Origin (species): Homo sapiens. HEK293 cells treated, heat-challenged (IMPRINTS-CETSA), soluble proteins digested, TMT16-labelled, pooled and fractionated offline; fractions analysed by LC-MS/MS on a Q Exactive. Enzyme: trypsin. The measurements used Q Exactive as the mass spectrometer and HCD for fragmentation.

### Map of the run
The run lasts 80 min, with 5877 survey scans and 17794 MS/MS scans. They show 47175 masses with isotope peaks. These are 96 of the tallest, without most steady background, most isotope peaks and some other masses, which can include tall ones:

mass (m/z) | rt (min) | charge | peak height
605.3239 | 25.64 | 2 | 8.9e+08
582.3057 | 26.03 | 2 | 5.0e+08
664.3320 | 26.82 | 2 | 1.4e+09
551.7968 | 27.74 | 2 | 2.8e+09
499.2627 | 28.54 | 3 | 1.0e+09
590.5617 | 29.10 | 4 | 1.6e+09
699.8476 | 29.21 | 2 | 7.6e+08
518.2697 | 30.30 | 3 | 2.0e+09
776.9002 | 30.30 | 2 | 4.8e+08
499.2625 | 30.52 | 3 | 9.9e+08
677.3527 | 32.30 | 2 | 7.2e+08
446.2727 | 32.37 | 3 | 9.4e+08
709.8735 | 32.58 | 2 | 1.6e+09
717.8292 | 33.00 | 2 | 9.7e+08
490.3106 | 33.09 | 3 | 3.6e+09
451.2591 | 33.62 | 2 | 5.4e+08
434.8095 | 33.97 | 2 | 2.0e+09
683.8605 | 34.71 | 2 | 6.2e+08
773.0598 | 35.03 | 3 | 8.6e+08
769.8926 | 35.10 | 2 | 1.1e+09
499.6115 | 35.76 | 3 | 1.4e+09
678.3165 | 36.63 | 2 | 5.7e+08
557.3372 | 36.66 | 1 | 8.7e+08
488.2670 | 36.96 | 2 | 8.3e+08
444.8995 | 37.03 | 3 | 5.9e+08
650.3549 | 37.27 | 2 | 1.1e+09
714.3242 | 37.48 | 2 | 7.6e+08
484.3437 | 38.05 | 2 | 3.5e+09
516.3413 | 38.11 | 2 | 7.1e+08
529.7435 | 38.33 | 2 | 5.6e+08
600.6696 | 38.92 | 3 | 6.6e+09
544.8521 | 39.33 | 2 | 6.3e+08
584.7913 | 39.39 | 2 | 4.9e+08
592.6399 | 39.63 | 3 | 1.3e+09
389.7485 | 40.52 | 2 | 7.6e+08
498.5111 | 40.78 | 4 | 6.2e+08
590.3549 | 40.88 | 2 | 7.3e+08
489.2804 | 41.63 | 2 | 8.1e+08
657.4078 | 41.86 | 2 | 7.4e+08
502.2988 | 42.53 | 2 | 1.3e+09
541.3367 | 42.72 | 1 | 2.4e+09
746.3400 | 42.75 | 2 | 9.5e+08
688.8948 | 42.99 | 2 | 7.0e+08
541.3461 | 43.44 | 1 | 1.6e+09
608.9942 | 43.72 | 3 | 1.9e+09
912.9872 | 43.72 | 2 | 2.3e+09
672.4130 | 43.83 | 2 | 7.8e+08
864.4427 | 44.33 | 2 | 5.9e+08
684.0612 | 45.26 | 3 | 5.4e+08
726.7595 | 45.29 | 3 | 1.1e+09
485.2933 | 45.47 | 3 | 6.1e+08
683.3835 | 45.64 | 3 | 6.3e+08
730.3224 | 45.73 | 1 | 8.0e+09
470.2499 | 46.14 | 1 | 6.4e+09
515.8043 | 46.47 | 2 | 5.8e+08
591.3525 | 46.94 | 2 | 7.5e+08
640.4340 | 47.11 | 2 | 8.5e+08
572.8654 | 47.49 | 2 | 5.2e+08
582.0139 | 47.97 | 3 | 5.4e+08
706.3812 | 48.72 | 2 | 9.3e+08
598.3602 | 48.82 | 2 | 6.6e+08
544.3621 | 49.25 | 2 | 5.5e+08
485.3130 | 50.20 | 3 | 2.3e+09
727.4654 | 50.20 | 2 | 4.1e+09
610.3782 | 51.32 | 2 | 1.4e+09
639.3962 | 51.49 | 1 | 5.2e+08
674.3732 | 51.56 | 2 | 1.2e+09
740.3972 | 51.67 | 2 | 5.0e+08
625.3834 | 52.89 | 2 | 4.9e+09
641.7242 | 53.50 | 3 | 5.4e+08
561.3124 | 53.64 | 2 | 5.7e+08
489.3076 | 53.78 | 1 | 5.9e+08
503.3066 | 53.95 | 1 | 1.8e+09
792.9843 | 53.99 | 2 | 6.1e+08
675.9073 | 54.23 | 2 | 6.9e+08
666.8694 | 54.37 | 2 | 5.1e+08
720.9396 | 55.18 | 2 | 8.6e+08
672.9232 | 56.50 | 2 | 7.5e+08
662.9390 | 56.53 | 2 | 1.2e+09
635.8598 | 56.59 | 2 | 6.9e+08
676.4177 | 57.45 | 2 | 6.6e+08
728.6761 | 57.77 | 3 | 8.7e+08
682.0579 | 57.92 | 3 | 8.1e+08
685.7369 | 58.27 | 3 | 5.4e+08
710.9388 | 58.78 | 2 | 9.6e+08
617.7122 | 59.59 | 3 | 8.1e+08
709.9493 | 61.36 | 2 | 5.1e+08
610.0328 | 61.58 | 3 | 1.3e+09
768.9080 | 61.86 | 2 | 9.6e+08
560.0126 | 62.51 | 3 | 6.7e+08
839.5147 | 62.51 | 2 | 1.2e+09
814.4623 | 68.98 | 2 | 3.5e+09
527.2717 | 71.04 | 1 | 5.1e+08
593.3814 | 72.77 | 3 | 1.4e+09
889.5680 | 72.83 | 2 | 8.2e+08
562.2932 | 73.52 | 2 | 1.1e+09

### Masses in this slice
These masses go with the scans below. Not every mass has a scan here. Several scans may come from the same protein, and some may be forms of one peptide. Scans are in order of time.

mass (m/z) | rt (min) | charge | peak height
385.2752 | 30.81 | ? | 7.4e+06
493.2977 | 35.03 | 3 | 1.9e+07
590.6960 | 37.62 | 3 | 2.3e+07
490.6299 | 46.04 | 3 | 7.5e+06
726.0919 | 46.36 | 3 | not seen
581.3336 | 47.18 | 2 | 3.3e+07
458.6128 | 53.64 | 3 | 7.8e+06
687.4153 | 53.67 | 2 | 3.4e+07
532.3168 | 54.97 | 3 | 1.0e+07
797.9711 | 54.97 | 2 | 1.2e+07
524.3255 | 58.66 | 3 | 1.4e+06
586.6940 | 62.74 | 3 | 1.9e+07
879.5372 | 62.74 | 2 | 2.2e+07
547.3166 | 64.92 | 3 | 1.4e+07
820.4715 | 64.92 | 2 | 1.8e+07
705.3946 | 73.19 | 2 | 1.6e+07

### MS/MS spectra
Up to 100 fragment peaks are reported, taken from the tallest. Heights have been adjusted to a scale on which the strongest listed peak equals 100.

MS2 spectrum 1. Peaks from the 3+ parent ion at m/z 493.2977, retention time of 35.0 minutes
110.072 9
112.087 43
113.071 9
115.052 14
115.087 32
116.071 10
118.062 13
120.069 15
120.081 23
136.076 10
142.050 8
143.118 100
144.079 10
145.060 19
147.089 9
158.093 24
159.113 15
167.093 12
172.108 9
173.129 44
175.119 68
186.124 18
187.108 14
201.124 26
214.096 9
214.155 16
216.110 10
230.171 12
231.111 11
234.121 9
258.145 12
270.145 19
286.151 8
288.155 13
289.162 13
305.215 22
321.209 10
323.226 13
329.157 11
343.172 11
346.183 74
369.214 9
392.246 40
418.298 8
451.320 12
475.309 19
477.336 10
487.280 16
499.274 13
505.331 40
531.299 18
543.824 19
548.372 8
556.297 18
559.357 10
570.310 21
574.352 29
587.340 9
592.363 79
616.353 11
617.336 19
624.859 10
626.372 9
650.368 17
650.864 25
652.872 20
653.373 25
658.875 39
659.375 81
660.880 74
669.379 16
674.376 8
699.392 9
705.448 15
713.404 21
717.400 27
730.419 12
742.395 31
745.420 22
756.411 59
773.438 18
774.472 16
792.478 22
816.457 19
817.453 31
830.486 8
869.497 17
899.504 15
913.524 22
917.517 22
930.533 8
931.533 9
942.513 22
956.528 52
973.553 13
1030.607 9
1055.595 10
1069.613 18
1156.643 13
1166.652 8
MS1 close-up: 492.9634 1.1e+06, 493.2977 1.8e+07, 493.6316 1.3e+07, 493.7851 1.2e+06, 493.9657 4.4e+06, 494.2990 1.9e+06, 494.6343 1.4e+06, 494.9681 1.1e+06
Peptide call: [TMTpro]-SISISVAR[Methyl]GGGR
Reliability: 0.90
Peak assignments: 175.119 = y1+ | 289.162 = y3+ | 346.183 = y4+ | 587.340 = y6+ | 773.438 = y8+ | 973.553 = y10+ | 487.280 = y10++ | 543.824 = y11++ | 392.246 = b1+ | 505.331 = b2+ | 592.363 = b3+ | 705.448 = b4+ | 792.478 = b5+ | 158.093 = y1-NH3+ | 329.157 = y4-NH3+ | 499.274 = y5-NH3+ | 570.310 = y6-NH3+ | 669.379 = y7-NH3+ | 756.411 = y8-NH3+ | 869.497 = y9-NH3+ | 956.528 = y10-NH3+ | 1069.613 = y11-NH3+ | 574.352 = b3-H2O+ | 774.472 = b5-H2O+ | 477.336 = a2+ | 258.145 = SVA internal | 270.145 = SIS-H2O internal | 288.155 = SIS internal | 112.087 = imm R-NH3 | 305.215 = intact tag

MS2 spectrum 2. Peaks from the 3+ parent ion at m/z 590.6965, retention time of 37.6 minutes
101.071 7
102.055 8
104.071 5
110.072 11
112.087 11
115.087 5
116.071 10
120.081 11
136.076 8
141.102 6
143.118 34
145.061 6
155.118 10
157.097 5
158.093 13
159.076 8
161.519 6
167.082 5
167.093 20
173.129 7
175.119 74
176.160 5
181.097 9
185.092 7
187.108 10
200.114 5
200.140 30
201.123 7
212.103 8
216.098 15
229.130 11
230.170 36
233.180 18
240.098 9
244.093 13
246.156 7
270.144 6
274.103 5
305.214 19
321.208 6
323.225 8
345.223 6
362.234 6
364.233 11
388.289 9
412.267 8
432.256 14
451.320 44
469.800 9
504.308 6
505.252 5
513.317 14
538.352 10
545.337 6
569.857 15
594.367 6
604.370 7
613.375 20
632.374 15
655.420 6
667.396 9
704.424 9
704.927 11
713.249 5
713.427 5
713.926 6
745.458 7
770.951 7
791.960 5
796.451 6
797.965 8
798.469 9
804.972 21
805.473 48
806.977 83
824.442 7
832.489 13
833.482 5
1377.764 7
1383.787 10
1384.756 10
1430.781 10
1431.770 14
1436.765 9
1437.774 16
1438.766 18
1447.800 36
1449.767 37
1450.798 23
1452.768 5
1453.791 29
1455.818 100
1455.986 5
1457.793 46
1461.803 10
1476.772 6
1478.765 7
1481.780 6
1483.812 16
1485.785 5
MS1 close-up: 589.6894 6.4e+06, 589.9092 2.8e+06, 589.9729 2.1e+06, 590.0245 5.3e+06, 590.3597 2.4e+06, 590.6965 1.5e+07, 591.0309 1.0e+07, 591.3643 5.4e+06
Peptide call: [TMTpro]-GGSK[TMTpro]SISISVAR
Reliability: 0.99
Peak assignments: 175.119 = y1+ | 246.156 = y2+ | 345.223 = y3+ | 432.256 = y4+ | 545.337 = y5+ | 632.374 = y6+ | 745.458 = y7+ | 832.489 = y8+ | 704.927 = y11++ | 362.234 = b1+ | 469.800 = b4++ | 513.317 = b5++ | 569.857 = b6++ | 613.375 = b7++ | 713.427 = b9++ | 158.093 = y1-NH3+ | 229.130 = y2-NH3+ | 504.308 = b5-H2O++ | 604.370 = b7-H2O++ | 704.424 = b9-H2O++ | 112.087 = imm R-NH3 | 305.214 = intact tag | 713.926 = b9++ iso1

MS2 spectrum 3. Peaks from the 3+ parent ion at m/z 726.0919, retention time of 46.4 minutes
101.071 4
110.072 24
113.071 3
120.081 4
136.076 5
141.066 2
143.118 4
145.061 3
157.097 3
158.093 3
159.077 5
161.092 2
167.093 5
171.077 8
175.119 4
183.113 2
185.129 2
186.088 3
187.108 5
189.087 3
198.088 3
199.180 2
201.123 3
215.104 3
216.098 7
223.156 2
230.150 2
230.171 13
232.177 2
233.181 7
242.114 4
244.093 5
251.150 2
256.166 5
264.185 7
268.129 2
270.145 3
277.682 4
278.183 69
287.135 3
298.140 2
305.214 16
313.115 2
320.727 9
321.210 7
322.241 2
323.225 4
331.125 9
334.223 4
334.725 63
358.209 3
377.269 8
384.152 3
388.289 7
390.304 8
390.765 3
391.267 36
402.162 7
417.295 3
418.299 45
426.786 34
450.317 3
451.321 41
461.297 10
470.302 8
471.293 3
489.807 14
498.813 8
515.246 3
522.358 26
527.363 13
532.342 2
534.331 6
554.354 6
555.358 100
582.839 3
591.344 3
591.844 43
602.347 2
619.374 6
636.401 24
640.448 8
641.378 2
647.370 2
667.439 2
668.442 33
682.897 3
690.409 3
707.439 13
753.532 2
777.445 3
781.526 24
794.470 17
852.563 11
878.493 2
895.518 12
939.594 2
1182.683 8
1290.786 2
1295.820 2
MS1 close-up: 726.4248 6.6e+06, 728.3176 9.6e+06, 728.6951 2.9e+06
Peptide call: [TMTpro]-LHILASGADVTSANAK[TMTpro]
Reliability: 0.99
Peak assignments: 451.321 = y1+ | 522.358 = y2+ | 636.401 = y3+ | 707.439 = y4+ | 794.470 = y5+ | 895.518 = y6+ | 418.299 = b1+ | 555.358 = b2+ | 278.183 = b2++ | 668.442 = b3+ | 334.725 = b3++ | 781.526 = b4+ | 391.267 = b4++ | 852.563 = b5+ | 426.786 = b5++ | 939.594 = b6+ | 470.302 = b6++ | 498.813 = b7++ | 534.331 = b8++ | 1182.683 = b9+ | 591.844 = b9++ | 641.378 = b10++ | 619.374 = y3-NH3+ | 690.409 = y4-NH3+ | 777.445 = y5-NH3+ | 878.493 = y6-NH3+ | 461.297 = b6-H2O++ | 489.807 = b7-H2O++ | 582.839 = b9-H2O++ | 682.897 = b11-H2O++ | 390.304 = a1+ | 527.363 = a2+ | 640.448 = a3+ | 753.532 = a4+ | 141.066 = AS-H2O internal | 145.061 = SG internal | 158.093 = AN-CO internal | 159.077 = AS internal | 161.092 = TS-CO internal | 171.077 = TS-H2O internal | 183.113 = VT-H2O internal | 185.129 = LA internal | 186.088 = AN internal | 187.108 = DV-CO internal | 189.087 = TS internal | 198.088 = ASG-H2O internal | 201.123 = VT internal | 215.104 = DV internal | 216.098 = ASG internal | 223.156 = HI-CO internal | 244.093 = GAD internal | 251.150 = HI internal | 287.135 = ASGA internal | 331.125 = SGAD internal | 110.072 = imm H | 305.214 = intact tag

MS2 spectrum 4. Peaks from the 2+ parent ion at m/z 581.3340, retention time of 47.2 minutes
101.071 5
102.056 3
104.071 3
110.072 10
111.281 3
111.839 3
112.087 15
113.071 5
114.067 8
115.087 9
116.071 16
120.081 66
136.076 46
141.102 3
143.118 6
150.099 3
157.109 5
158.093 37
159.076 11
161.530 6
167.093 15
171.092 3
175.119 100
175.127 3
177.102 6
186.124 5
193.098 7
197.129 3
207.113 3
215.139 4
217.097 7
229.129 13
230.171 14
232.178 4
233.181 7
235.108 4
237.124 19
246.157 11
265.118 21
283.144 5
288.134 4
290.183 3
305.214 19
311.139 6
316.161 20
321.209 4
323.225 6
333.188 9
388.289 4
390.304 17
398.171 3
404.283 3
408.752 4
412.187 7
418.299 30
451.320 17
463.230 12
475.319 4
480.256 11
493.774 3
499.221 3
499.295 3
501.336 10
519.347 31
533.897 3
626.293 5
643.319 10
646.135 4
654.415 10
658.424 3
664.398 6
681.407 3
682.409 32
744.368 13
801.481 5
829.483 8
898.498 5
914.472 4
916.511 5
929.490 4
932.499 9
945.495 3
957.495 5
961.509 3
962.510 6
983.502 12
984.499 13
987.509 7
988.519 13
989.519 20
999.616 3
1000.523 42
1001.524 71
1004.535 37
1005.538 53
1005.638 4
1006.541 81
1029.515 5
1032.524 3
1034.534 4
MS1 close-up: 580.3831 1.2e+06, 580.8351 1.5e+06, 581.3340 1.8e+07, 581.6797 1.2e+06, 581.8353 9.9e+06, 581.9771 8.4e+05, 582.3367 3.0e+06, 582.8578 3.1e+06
Peptide call: [TMTpro]-LTYFSAR
Reliability: 0.99
Peak assignments: 175.119 = y1+ | 246.157 = y2+ | 333.188 = y3+ | 480.256 = y4+ | 643.319 = y5+ | 744.368 = y6+ | 418.299 = b1+ | 519.347 = b2+ | 682.409 = b3+ | 829.483 = b4+ | 916.511 = b5+ | 157.109 = y1-H2O+ | 158.093 = y1-NH3+ | 229.129 = y2-NH3+ | 316.161 = y3-NH3+ | 463.230 = y4-NH3+ | 626.293 = y5-NH3+ | 501.336 = b2-H2O+ | 664.398 = b3-H2O+ | 898.498 = b5-H2O+ | 390.304 = a1+ | 654.415 = a3+ | 801.481 = a4+ | 398.171 = YFS internal | 412.187 = TYF internal | 499.221 = TYFS internal | 112.087 = imm R-NH3 | 120.081 = imm F | 136.076 = imm Y | 305.214 = intact tag

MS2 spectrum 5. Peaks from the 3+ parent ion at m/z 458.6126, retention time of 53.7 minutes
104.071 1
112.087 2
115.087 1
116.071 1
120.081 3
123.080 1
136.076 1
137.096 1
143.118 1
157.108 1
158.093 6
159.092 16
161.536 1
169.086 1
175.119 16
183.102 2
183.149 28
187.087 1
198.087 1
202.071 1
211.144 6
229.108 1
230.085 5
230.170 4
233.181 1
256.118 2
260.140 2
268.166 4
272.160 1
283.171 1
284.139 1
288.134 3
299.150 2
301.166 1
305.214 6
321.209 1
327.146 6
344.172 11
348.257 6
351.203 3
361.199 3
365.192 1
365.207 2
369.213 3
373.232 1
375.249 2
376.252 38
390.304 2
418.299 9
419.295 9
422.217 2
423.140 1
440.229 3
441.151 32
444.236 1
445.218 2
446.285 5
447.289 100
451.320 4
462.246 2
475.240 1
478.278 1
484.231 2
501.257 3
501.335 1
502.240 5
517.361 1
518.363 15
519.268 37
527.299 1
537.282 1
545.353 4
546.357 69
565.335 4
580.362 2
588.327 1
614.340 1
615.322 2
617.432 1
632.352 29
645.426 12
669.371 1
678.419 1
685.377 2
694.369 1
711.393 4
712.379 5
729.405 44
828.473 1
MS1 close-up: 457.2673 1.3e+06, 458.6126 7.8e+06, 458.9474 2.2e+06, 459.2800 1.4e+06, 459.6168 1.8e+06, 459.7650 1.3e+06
Peptide call: [TMTpro]-AAVVPLGTWR
Reliability: 0.99
Peak assignments: 175.119 = y1+ | 361.199 = y2+ | 462.246 = y3+ | 519.268 = y4+ | 260.140 = y4++ | 632.352 = y5+ | 729.405 = y6+ | 365.207 = y6++ | 828.473 = y7+ | 376.252 = b1+ | 447.289 = b2+ | 546.357 = b3+ | 645.426 = b4+ | 157.108 = y1-H2O+ | 158.093 = y1-NH3+ | 344.172 = y2-NH3+ | 444.236 = y3-H2O+ | 445.218 = y3-NH3+ | 501.257 = y4-H2O+ | 502.240 = y4-NH3+ | 614.340 = y5-H2O+ | 615.322 = y5-NH3+ | 711.393 = y6-H2O+ | 712.379 = y6-NH3+ | 348.257 = a1+ | 419.295 = a2+ | 518.363 = a3+ | 617.432 = a4+ | 183.149 = PL-CO internal | 211.144 = PL internal | 268.166 = PLG internal | 272.160 = LGT internal | 288.134 = TW internal | 369.213 = PLGT internal | 112.087 = imm R-NH3 | 159.092 = imm W | 305.214 = intact tag

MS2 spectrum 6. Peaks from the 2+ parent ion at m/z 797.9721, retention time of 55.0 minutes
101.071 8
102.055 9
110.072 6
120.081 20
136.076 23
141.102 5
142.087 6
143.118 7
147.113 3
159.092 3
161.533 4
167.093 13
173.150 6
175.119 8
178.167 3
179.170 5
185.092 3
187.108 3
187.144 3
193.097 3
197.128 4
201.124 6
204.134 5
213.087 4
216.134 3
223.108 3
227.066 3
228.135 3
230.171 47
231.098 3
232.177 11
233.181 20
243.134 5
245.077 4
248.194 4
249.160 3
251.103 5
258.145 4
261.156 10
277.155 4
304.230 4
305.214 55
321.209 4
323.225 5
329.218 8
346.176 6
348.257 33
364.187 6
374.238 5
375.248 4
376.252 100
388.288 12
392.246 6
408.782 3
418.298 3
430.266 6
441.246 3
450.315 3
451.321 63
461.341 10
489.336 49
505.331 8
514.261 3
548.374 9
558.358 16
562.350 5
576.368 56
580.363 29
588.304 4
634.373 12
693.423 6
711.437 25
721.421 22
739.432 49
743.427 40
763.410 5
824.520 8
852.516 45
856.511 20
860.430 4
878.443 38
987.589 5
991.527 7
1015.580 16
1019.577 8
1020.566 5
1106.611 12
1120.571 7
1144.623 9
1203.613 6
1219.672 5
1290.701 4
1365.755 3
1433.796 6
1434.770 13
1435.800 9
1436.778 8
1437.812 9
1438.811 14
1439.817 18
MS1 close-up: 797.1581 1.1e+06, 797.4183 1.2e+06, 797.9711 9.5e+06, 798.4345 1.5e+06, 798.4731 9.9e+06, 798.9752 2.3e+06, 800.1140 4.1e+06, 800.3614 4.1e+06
Peptide call: [TMTpro]-ALSYLYEK[TMTpro]
Reliability: 0.99
Peak assignments: 451.321 = y1+ | 580.363 = y2+ | 743.427 = y3+ | 856.511 = y4+ | 1019.577 = y5+ | 1106.611 = y6+ | 376.252 = b1+ | 489.336 = b2+ | 576.368 = b3+ | 739.432 = b4+ | 852.516 = b5+ | 1015.580 = b6+ | 1144.623 = b7+ | 562.350 = y2-H2O+ | 558.358 = b3-H2O+ | 721.421 = b4-H2O+ | 348.257 = a1+ | 461.341 = a2+ | 548.374 = a3+ | 711.437 = a4+ | 824.520 = a5+ | 987.589 = a6+ | 201.124 = LS internal | 223.108 = SY-CO internal | 249.160 = YL-CO internal | 251.103 = SY internal | 277.155 = YL internal | 346.176 = LSY-H2O internal | 364.187 = LSY internal | 102.055 = imm E | 136.076 = imm Y | 305.214 = intact tag

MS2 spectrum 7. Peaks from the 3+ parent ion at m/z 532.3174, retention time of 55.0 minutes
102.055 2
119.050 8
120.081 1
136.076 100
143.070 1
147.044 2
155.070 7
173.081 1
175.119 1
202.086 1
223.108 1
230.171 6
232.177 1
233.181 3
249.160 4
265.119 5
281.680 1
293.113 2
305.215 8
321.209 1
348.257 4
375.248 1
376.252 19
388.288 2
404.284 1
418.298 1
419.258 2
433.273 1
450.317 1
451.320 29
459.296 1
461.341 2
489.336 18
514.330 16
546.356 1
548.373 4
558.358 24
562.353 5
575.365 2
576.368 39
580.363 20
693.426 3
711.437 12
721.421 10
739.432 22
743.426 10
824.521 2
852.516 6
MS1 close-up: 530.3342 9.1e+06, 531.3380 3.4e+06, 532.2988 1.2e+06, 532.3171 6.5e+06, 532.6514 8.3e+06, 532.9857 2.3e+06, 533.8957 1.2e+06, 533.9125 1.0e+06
The same neutral mass as scan 6, in a different charge state and at about the same time. The peaks in common include that scan's b1+, b2+, b3+, b4+, b5+, y1+, y2+ and y3+.
Peptide call: [TMTpro]-ALSYLYEK[TMTpro]
Reliability: 0.99
Peak assignments: 451.320 = y1+ | 580.363 = y2+ | 743.426 = y3+ | 376.252 = b1+ | 489.336 = b2+ | 576.368 = b3+ | 739.432 = b4+ | 852.516 = b5+ | 562.353 = y2-H2O+ | 281.680 = y2-H2O++ | 558.358 = b3-H2O+ | 721.421 = b4-H2O+ | 348.257 = a1+ | 461.341 = a2+ | 548.373 = a3+ | 711.437 = a4+ | 824.521 = a5+ | 265.119 = YE-CO internal | 293.113 = YE internal | 102.055 = imm E | 136.076 = imm Y | 305.215 = intact tag

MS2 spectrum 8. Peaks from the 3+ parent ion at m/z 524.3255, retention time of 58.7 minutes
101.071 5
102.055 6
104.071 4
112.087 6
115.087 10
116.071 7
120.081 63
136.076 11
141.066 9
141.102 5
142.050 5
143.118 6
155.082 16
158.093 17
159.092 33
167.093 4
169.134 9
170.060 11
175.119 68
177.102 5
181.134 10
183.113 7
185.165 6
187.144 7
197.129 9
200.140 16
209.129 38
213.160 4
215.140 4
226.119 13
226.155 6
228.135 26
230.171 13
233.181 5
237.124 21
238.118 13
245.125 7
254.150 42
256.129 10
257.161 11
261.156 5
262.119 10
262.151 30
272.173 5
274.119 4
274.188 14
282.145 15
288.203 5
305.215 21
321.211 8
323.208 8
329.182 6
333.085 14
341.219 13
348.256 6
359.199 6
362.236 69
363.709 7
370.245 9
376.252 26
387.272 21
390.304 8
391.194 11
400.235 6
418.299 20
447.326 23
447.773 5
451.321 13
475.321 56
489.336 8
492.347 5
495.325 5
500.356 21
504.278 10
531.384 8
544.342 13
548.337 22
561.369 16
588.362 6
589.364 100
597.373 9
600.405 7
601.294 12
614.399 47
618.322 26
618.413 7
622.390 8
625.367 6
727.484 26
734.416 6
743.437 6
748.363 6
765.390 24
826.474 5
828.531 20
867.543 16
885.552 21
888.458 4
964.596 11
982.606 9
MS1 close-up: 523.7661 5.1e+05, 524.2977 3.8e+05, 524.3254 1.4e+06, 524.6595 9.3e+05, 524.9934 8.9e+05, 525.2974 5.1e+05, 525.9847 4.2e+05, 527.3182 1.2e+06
Peptide call: [TMTpro]-GLNPGTLNILVR
Reliability: 0.99
Peak assignments: 175.119 = y1+ | 274.188 = y2+ | 387.272 = y3+ | 500.356 = y4+ | 614.399 = y5+ | 727.484 = y6+ | 828.531 = y7+ | 885.552 = y8+ | 982.606 = y9+ | 362.236 = b1+ | 475.321 = b2+ | 589.364 = b3+ | 743.437 = b5+ | 158.093 = y1-NH3+ | 257.161 = y2-NH3+ | 370.245 = y3-NH3+ | 597.373 = y5-NH3+ | 867.543 = y8-H2O+ | 964.596 = y9-H2O+ | 826.474 = b6-H2O+ | 447.326 = a2+ | 561.369 = a3+ | 238.118 = PGT-H2O internal | 256.129 = PGT internal | 329.182 = TLN internal | 341.219 = LNI internal | 112.087 = imm R-NH3 | 305.215 = intact tag

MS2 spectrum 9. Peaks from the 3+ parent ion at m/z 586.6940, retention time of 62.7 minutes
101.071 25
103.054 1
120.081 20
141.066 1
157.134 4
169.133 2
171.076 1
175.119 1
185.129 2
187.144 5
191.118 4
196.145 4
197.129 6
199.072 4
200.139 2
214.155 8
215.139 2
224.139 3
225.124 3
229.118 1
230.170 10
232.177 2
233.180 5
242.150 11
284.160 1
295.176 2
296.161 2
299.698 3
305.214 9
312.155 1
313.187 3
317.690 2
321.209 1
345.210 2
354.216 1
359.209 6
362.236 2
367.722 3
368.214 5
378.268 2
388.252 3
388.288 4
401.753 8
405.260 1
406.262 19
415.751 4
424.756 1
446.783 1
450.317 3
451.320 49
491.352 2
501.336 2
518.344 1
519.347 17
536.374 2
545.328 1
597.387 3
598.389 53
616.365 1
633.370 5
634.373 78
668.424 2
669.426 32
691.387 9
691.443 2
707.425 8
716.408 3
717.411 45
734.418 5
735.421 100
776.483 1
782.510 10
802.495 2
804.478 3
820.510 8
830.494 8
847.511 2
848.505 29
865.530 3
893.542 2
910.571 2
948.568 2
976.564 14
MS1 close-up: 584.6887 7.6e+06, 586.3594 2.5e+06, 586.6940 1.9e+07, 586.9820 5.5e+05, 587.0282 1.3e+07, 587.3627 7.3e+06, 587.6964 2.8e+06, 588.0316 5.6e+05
Peptide call: [TMTpro]-TLDTIQLAFK[TMTpro]
Reliability: 0.99
Peak assignments: 451.320 = y1+ | 598.389 = y2+ | 299.698 = y2++ | 669.426 = y3+ | 782.510 = y4+ | 910.571 = y5+ | 406.262 = b1+ | 519.347 = b2+ | 634.373 = b3+ | 735.421 = b4+ | 848.505 = b5+ | 976.564 = b6+ | 893.542 = y5-NH3+ | 501.336 = b2-H2O+ | 616.365 = b3-H2O+ | 717.411 = b4-H2O+ | 830.494 = b5-H2O+ | 378.268 = a1+ | 491.352 = a2+ | 707.425 = a4+ | 820.510 = a5+ | 948.568 = a6+ | 157.134 = LA-CO internal | 185.129 = LA internal | 187.144 = TI-CO internal | 197.129 = TI-H2O internal | 214.155 = IQ-CO internal | 215.139 = TI internal | 229.118 = LD internal | 242.150 = IQ internal | 313.187 = QLA internal | 101.071 = imm Q | 120.081 = imm F | 305.214 = intact tag

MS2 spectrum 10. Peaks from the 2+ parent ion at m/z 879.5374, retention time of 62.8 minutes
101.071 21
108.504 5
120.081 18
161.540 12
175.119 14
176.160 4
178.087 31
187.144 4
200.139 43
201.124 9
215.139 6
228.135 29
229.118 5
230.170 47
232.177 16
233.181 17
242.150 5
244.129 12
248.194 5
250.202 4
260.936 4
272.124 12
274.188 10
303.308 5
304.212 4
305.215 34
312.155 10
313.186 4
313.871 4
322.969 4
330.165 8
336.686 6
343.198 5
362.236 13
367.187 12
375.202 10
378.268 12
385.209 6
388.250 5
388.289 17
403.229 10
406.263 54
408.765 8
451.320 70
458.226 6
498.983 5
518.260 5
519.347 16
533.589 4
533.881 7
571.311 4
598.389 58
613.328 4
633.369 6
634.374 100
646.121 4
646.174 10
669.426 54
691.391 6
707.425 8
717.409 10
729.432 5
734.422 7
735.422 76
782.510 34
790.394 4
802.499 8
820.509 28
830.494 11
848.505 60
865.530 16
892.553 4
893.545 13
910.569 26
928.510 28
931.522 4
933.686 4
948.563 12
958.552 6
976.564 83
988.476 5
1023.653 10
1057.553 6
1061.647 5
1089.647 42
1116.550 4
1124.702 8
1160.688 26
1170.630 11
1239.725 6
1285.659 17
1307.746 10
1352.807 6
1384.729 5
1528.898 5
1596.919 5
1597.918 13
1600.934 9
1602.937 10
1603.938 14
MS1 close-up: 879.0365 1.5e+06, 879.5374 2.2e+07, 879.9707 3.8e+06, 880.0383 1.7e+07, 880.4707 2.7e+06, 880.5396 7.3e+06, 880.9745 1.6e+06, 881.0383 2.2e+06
The same neutral mass as scan 9, in a different charge state and at about the same time. The peaks in common include scan 9's b4+, b5+, b6+, y1+, y2+, y3+, y4+ and y5+.
Peptide call: [TMTpro]-TLDTIQLAFK[TMTpro]
Reliability: 0.99
Peak assignments: 451.320 = y1+ | 598.389 = y2+ | 669.426 = y3+ | 782.510 = y4+ | 910.569 = y5+ | 1023.653 = y6+ | 1124.702 = y7+ | 1239.725 = y8+ | 1352.807 = y9+ | 406.263 = b1+ | 519.347 = b2+ | 634.374 = b3+ | 735.422 = b4+ | 848.505 = b5+ | 976.564 = b6+ | 1089.647 = b7+ | 1160.688 = b8+ | 1307.746 = b9+ | 893.545 = y5-NH3+ | 717.409 = b4-H2O+ | 830.494 = b5-H2O+ | 958.552 = b6-H2O+ | 378.268 = a1+ | 707.425 = a4+ | 820.509 = a5+ | 948.563 = a6+ | 1061.647 = a7+ | 187.144 = TI-CO internal | 201.124 = LD-CO internal | 215.139 = TI internal | 229.118 = LD internal | 242.150 = IQ internal | 312.155 = LDT-H2O internal | 313.186 = QLA internal | 330.165 = LDT internal | 343.198 = TIQ internal | 458.226 = DTIQ internal | 101.071 = imm Q | 120.081 = imm F | 305.215 = intact tag

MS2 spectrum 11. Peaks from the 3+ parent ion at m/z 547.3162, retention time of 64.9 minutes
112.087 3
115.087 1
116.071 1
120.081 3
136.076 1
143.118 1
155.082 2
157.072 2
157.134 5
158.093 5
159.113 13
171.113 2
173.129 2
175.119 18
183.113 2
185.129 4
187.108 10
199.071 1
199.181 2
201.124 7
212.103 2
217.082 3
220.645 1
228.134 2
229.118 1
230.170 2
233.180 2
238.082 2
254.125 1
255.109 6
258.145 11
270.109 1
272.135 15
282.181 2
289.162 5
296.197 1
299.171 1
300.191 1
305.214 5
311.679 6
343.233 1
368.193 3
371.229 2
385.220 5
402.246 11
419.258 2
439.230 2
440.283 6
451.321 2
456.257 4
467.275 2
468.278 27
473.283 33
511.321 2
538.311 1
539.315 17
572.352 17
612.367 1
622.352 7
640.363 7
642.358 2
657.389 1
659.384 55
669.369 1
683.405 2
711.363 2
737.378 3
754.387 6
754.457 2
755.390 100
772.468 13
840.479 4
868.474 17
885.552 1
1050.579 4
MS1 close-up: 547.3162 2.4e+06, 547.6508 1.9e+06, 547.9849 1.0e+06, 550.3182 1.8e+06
Peptide call: [TMTpro]-YATDLLSVALNR
Reliability: 0.99
Peak assignments: 175.119 = y1+ | 289.162 = y2+ | 402.246 = y3+ | 473.283 = y4+ | 572.352 = y5+ | 659.384 = y6+ | 772.468 = y7+ | 885.552 = y8+ | 468.278 = b1+ | 539.315 = b2+ | 640.363 = b3+ | 755.390 = b4+ | 868.474 = b5+ | 158.093 = y1-NH3+ | 272.135 = y2-NH3+ | 385.220 = y3-NH3+ | 456.257 = y4-NH3+ | 642.358 = y6-NH3+ | 754.457 = y7-H2O+ | 622.352 = b3-H2O+ | 737.378 = b4-H2O+ | 1050.579 = b7-H2O+ | 440.283 = a1+ | 511.321 = a2+ | 612.367 = a3+ | 840.479 = a5+ | 143.118 = VA-CO internal | 157.134 = AL-CO internal | 159.113 = SV-CO internal | 171.113 = VA internal | 173.129 = LS-CO internal | 183.113 = LS-H2O internal | 185.129 = AL internal | 187.108 = SV internal | 199.071 = TD-H2O internal | 201.124 = LS internal | 217.082 = TD internal | 228.134 = LN internal | 229.118 = DL internal | 258.145 = SVA internal | 282.181 = LSV-H2O internal | 299.171 = ALN internal | 300.191 = LSV internal | 371.229 = LSVA internal | 112.087 = imm R-NH3 | 136.076 = imm Y | 305.214 = intact tag

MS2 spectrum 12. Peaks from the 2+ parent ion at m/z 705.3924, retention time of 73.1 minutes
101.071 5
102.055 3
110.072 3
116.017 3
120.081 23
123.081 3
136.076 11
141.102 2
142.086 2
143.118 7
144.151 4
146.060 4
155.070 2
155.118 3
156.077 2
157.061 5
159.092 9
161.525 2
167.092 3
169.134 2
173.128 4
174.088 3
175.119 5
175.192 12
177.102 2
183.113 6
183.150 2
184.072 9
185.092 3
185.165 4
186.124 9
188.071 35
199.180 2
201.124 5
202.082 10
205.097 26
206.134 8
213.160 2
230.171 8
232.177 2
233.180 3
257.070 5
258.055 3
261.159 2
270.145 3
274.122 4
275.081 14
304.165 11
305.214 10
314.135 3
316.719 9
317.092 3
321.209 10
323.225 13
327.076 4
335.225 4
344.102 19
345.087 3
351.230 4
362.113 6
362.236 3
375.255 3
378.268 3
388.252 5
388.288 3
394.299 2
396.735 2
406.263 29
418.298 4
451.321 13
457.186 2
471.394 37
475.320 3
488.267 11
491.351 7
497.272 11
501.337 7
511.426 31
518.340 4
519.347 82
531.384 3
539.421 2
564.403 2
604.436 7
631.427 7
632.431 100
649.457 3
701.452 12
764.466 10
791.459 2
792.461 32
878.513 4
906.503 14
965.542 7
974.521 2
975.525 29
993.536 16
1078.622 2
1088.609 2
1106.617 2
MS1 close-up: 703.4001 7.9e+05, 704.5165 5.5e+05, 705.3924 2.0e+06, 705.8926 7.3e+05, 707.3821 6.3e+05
Peptide call: [TMTpro]-TILC[Carbamidomethyl]NSLVW
Reliability: 0.99
Peak assignments: 205.097 = y1+ | 304.165 = y2+ | 406.263 = b1+ | 519.347 = b2+ | 632.431 = b3+ | 792.461 = b4+ | 906.503 = b5+ | 993.536 = b6+ | 1106.617 = b7+ | 501.337 = b2-H2O+ | 975.525 = b6-H2O+ | 1088.609 = b7-H2O+ | 378.268 = a1+ | 491.351 = a2+ | 604.436 = a3+ | 764.466 = a4+ | 878.513 = a5+ | 965.542 = a6+ | 1078.622 = a7+ | 173.128 = SL-CO internal | 174.088 = NS-CO internal | 183.113 = SL-H2O internal | 184.072 = NS-H2O internal | 185.165 = LV-CO internal | 201.124 = SL internal | 202.082 = NS internal | 213.160 = LV internal | 274.122 = LC[Carbamidomethyl] internal | 275.081 = C[Carbamidomethyl]N internal | 344.102 = C[Carbamidomethyl]NS-H2O internal | 362.113 = C[Carbamidomethyl]NS internal | 159.092 = imm W | 305.214 = intact tag

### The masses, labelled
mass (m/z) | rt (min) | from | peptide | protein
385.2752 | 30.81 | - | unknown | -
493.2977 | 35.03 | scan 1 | [TMTpro]-SISISVAR[Methyl]GGGR | KRT1 (or a close relative), a contaminant
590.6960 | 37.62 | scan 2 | [TMTpro]-GGSK[TMTpro]SISISVAR | KRT1 (or a close relative), a contaminant
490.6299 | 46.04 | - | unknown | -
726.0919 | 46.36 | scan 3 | [TMTpro]-LHILASGADVTSANAK[TMTpro] | BAZ1A
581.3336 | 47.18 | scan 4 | [TMTpro]-LTYFSAR | MRPL35
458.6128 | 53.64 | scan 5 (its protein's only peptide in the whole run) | [TMTpro]-AAVVPLGTWR | EBP (rests on one peptide)
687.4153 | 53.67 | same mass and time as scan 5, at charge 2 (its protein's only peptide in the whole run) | [TMTpro]-AAVVPLGTWR | EBP (rests on one peptide)
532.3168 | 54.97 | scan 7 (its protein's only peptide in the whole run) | [TMTpro]-ALSYLYEK[TMTpro] | KYAT3 (rests on one peptide)
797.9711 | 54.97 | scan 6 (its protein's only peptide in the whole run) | [TMTpro]-ALSYLYEK[TMTpro] | KYAT3 (rests on one peptide)
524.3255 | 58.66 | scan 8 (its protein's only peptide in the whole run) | [TMTpro]-GLNPGTLNILVR | PTPRK (rests on one peptide)
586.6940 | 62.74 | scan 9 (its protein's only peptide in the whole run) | [TMTpro]-TLDTIQLAFK[TMTpro] | LPCAT1 (rests on one peptide)
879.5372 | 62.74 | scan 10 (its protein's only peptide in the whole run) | [TMTpro]-TLDTIQLAFK[TMTpro] | LPCAT1 (rests on one peptide)
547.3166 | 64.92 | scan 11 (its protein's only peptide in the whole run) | [TMTpro]-YATDLLSVALNR | HSD17B7 (rests on one peptide)
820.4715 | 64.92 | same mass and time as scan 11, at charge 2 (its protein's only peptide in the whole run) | [TMTpro]-YATDLLSVALNR | HSD17B7 (rests on one peptide)
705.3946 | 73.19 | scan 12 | [TMTpro]-TILC[Carbamidomethyl]NSLVW | BAZ1A

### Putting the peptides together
- Scans 1 and 2: 2 peptides of Keratin, type II cytoskeletal 1 (KRT1, P04264), a common contaminant. These scans cover residues 71-86 of its 644 residues.
- Scans 3 and 12: 2 peptides of Bromodomain adjacent to zinc finger domain protein 1A (BAZ1A, Q9NRL2). These scans cover residues 44-52 and 555-570 of its 1556 residues.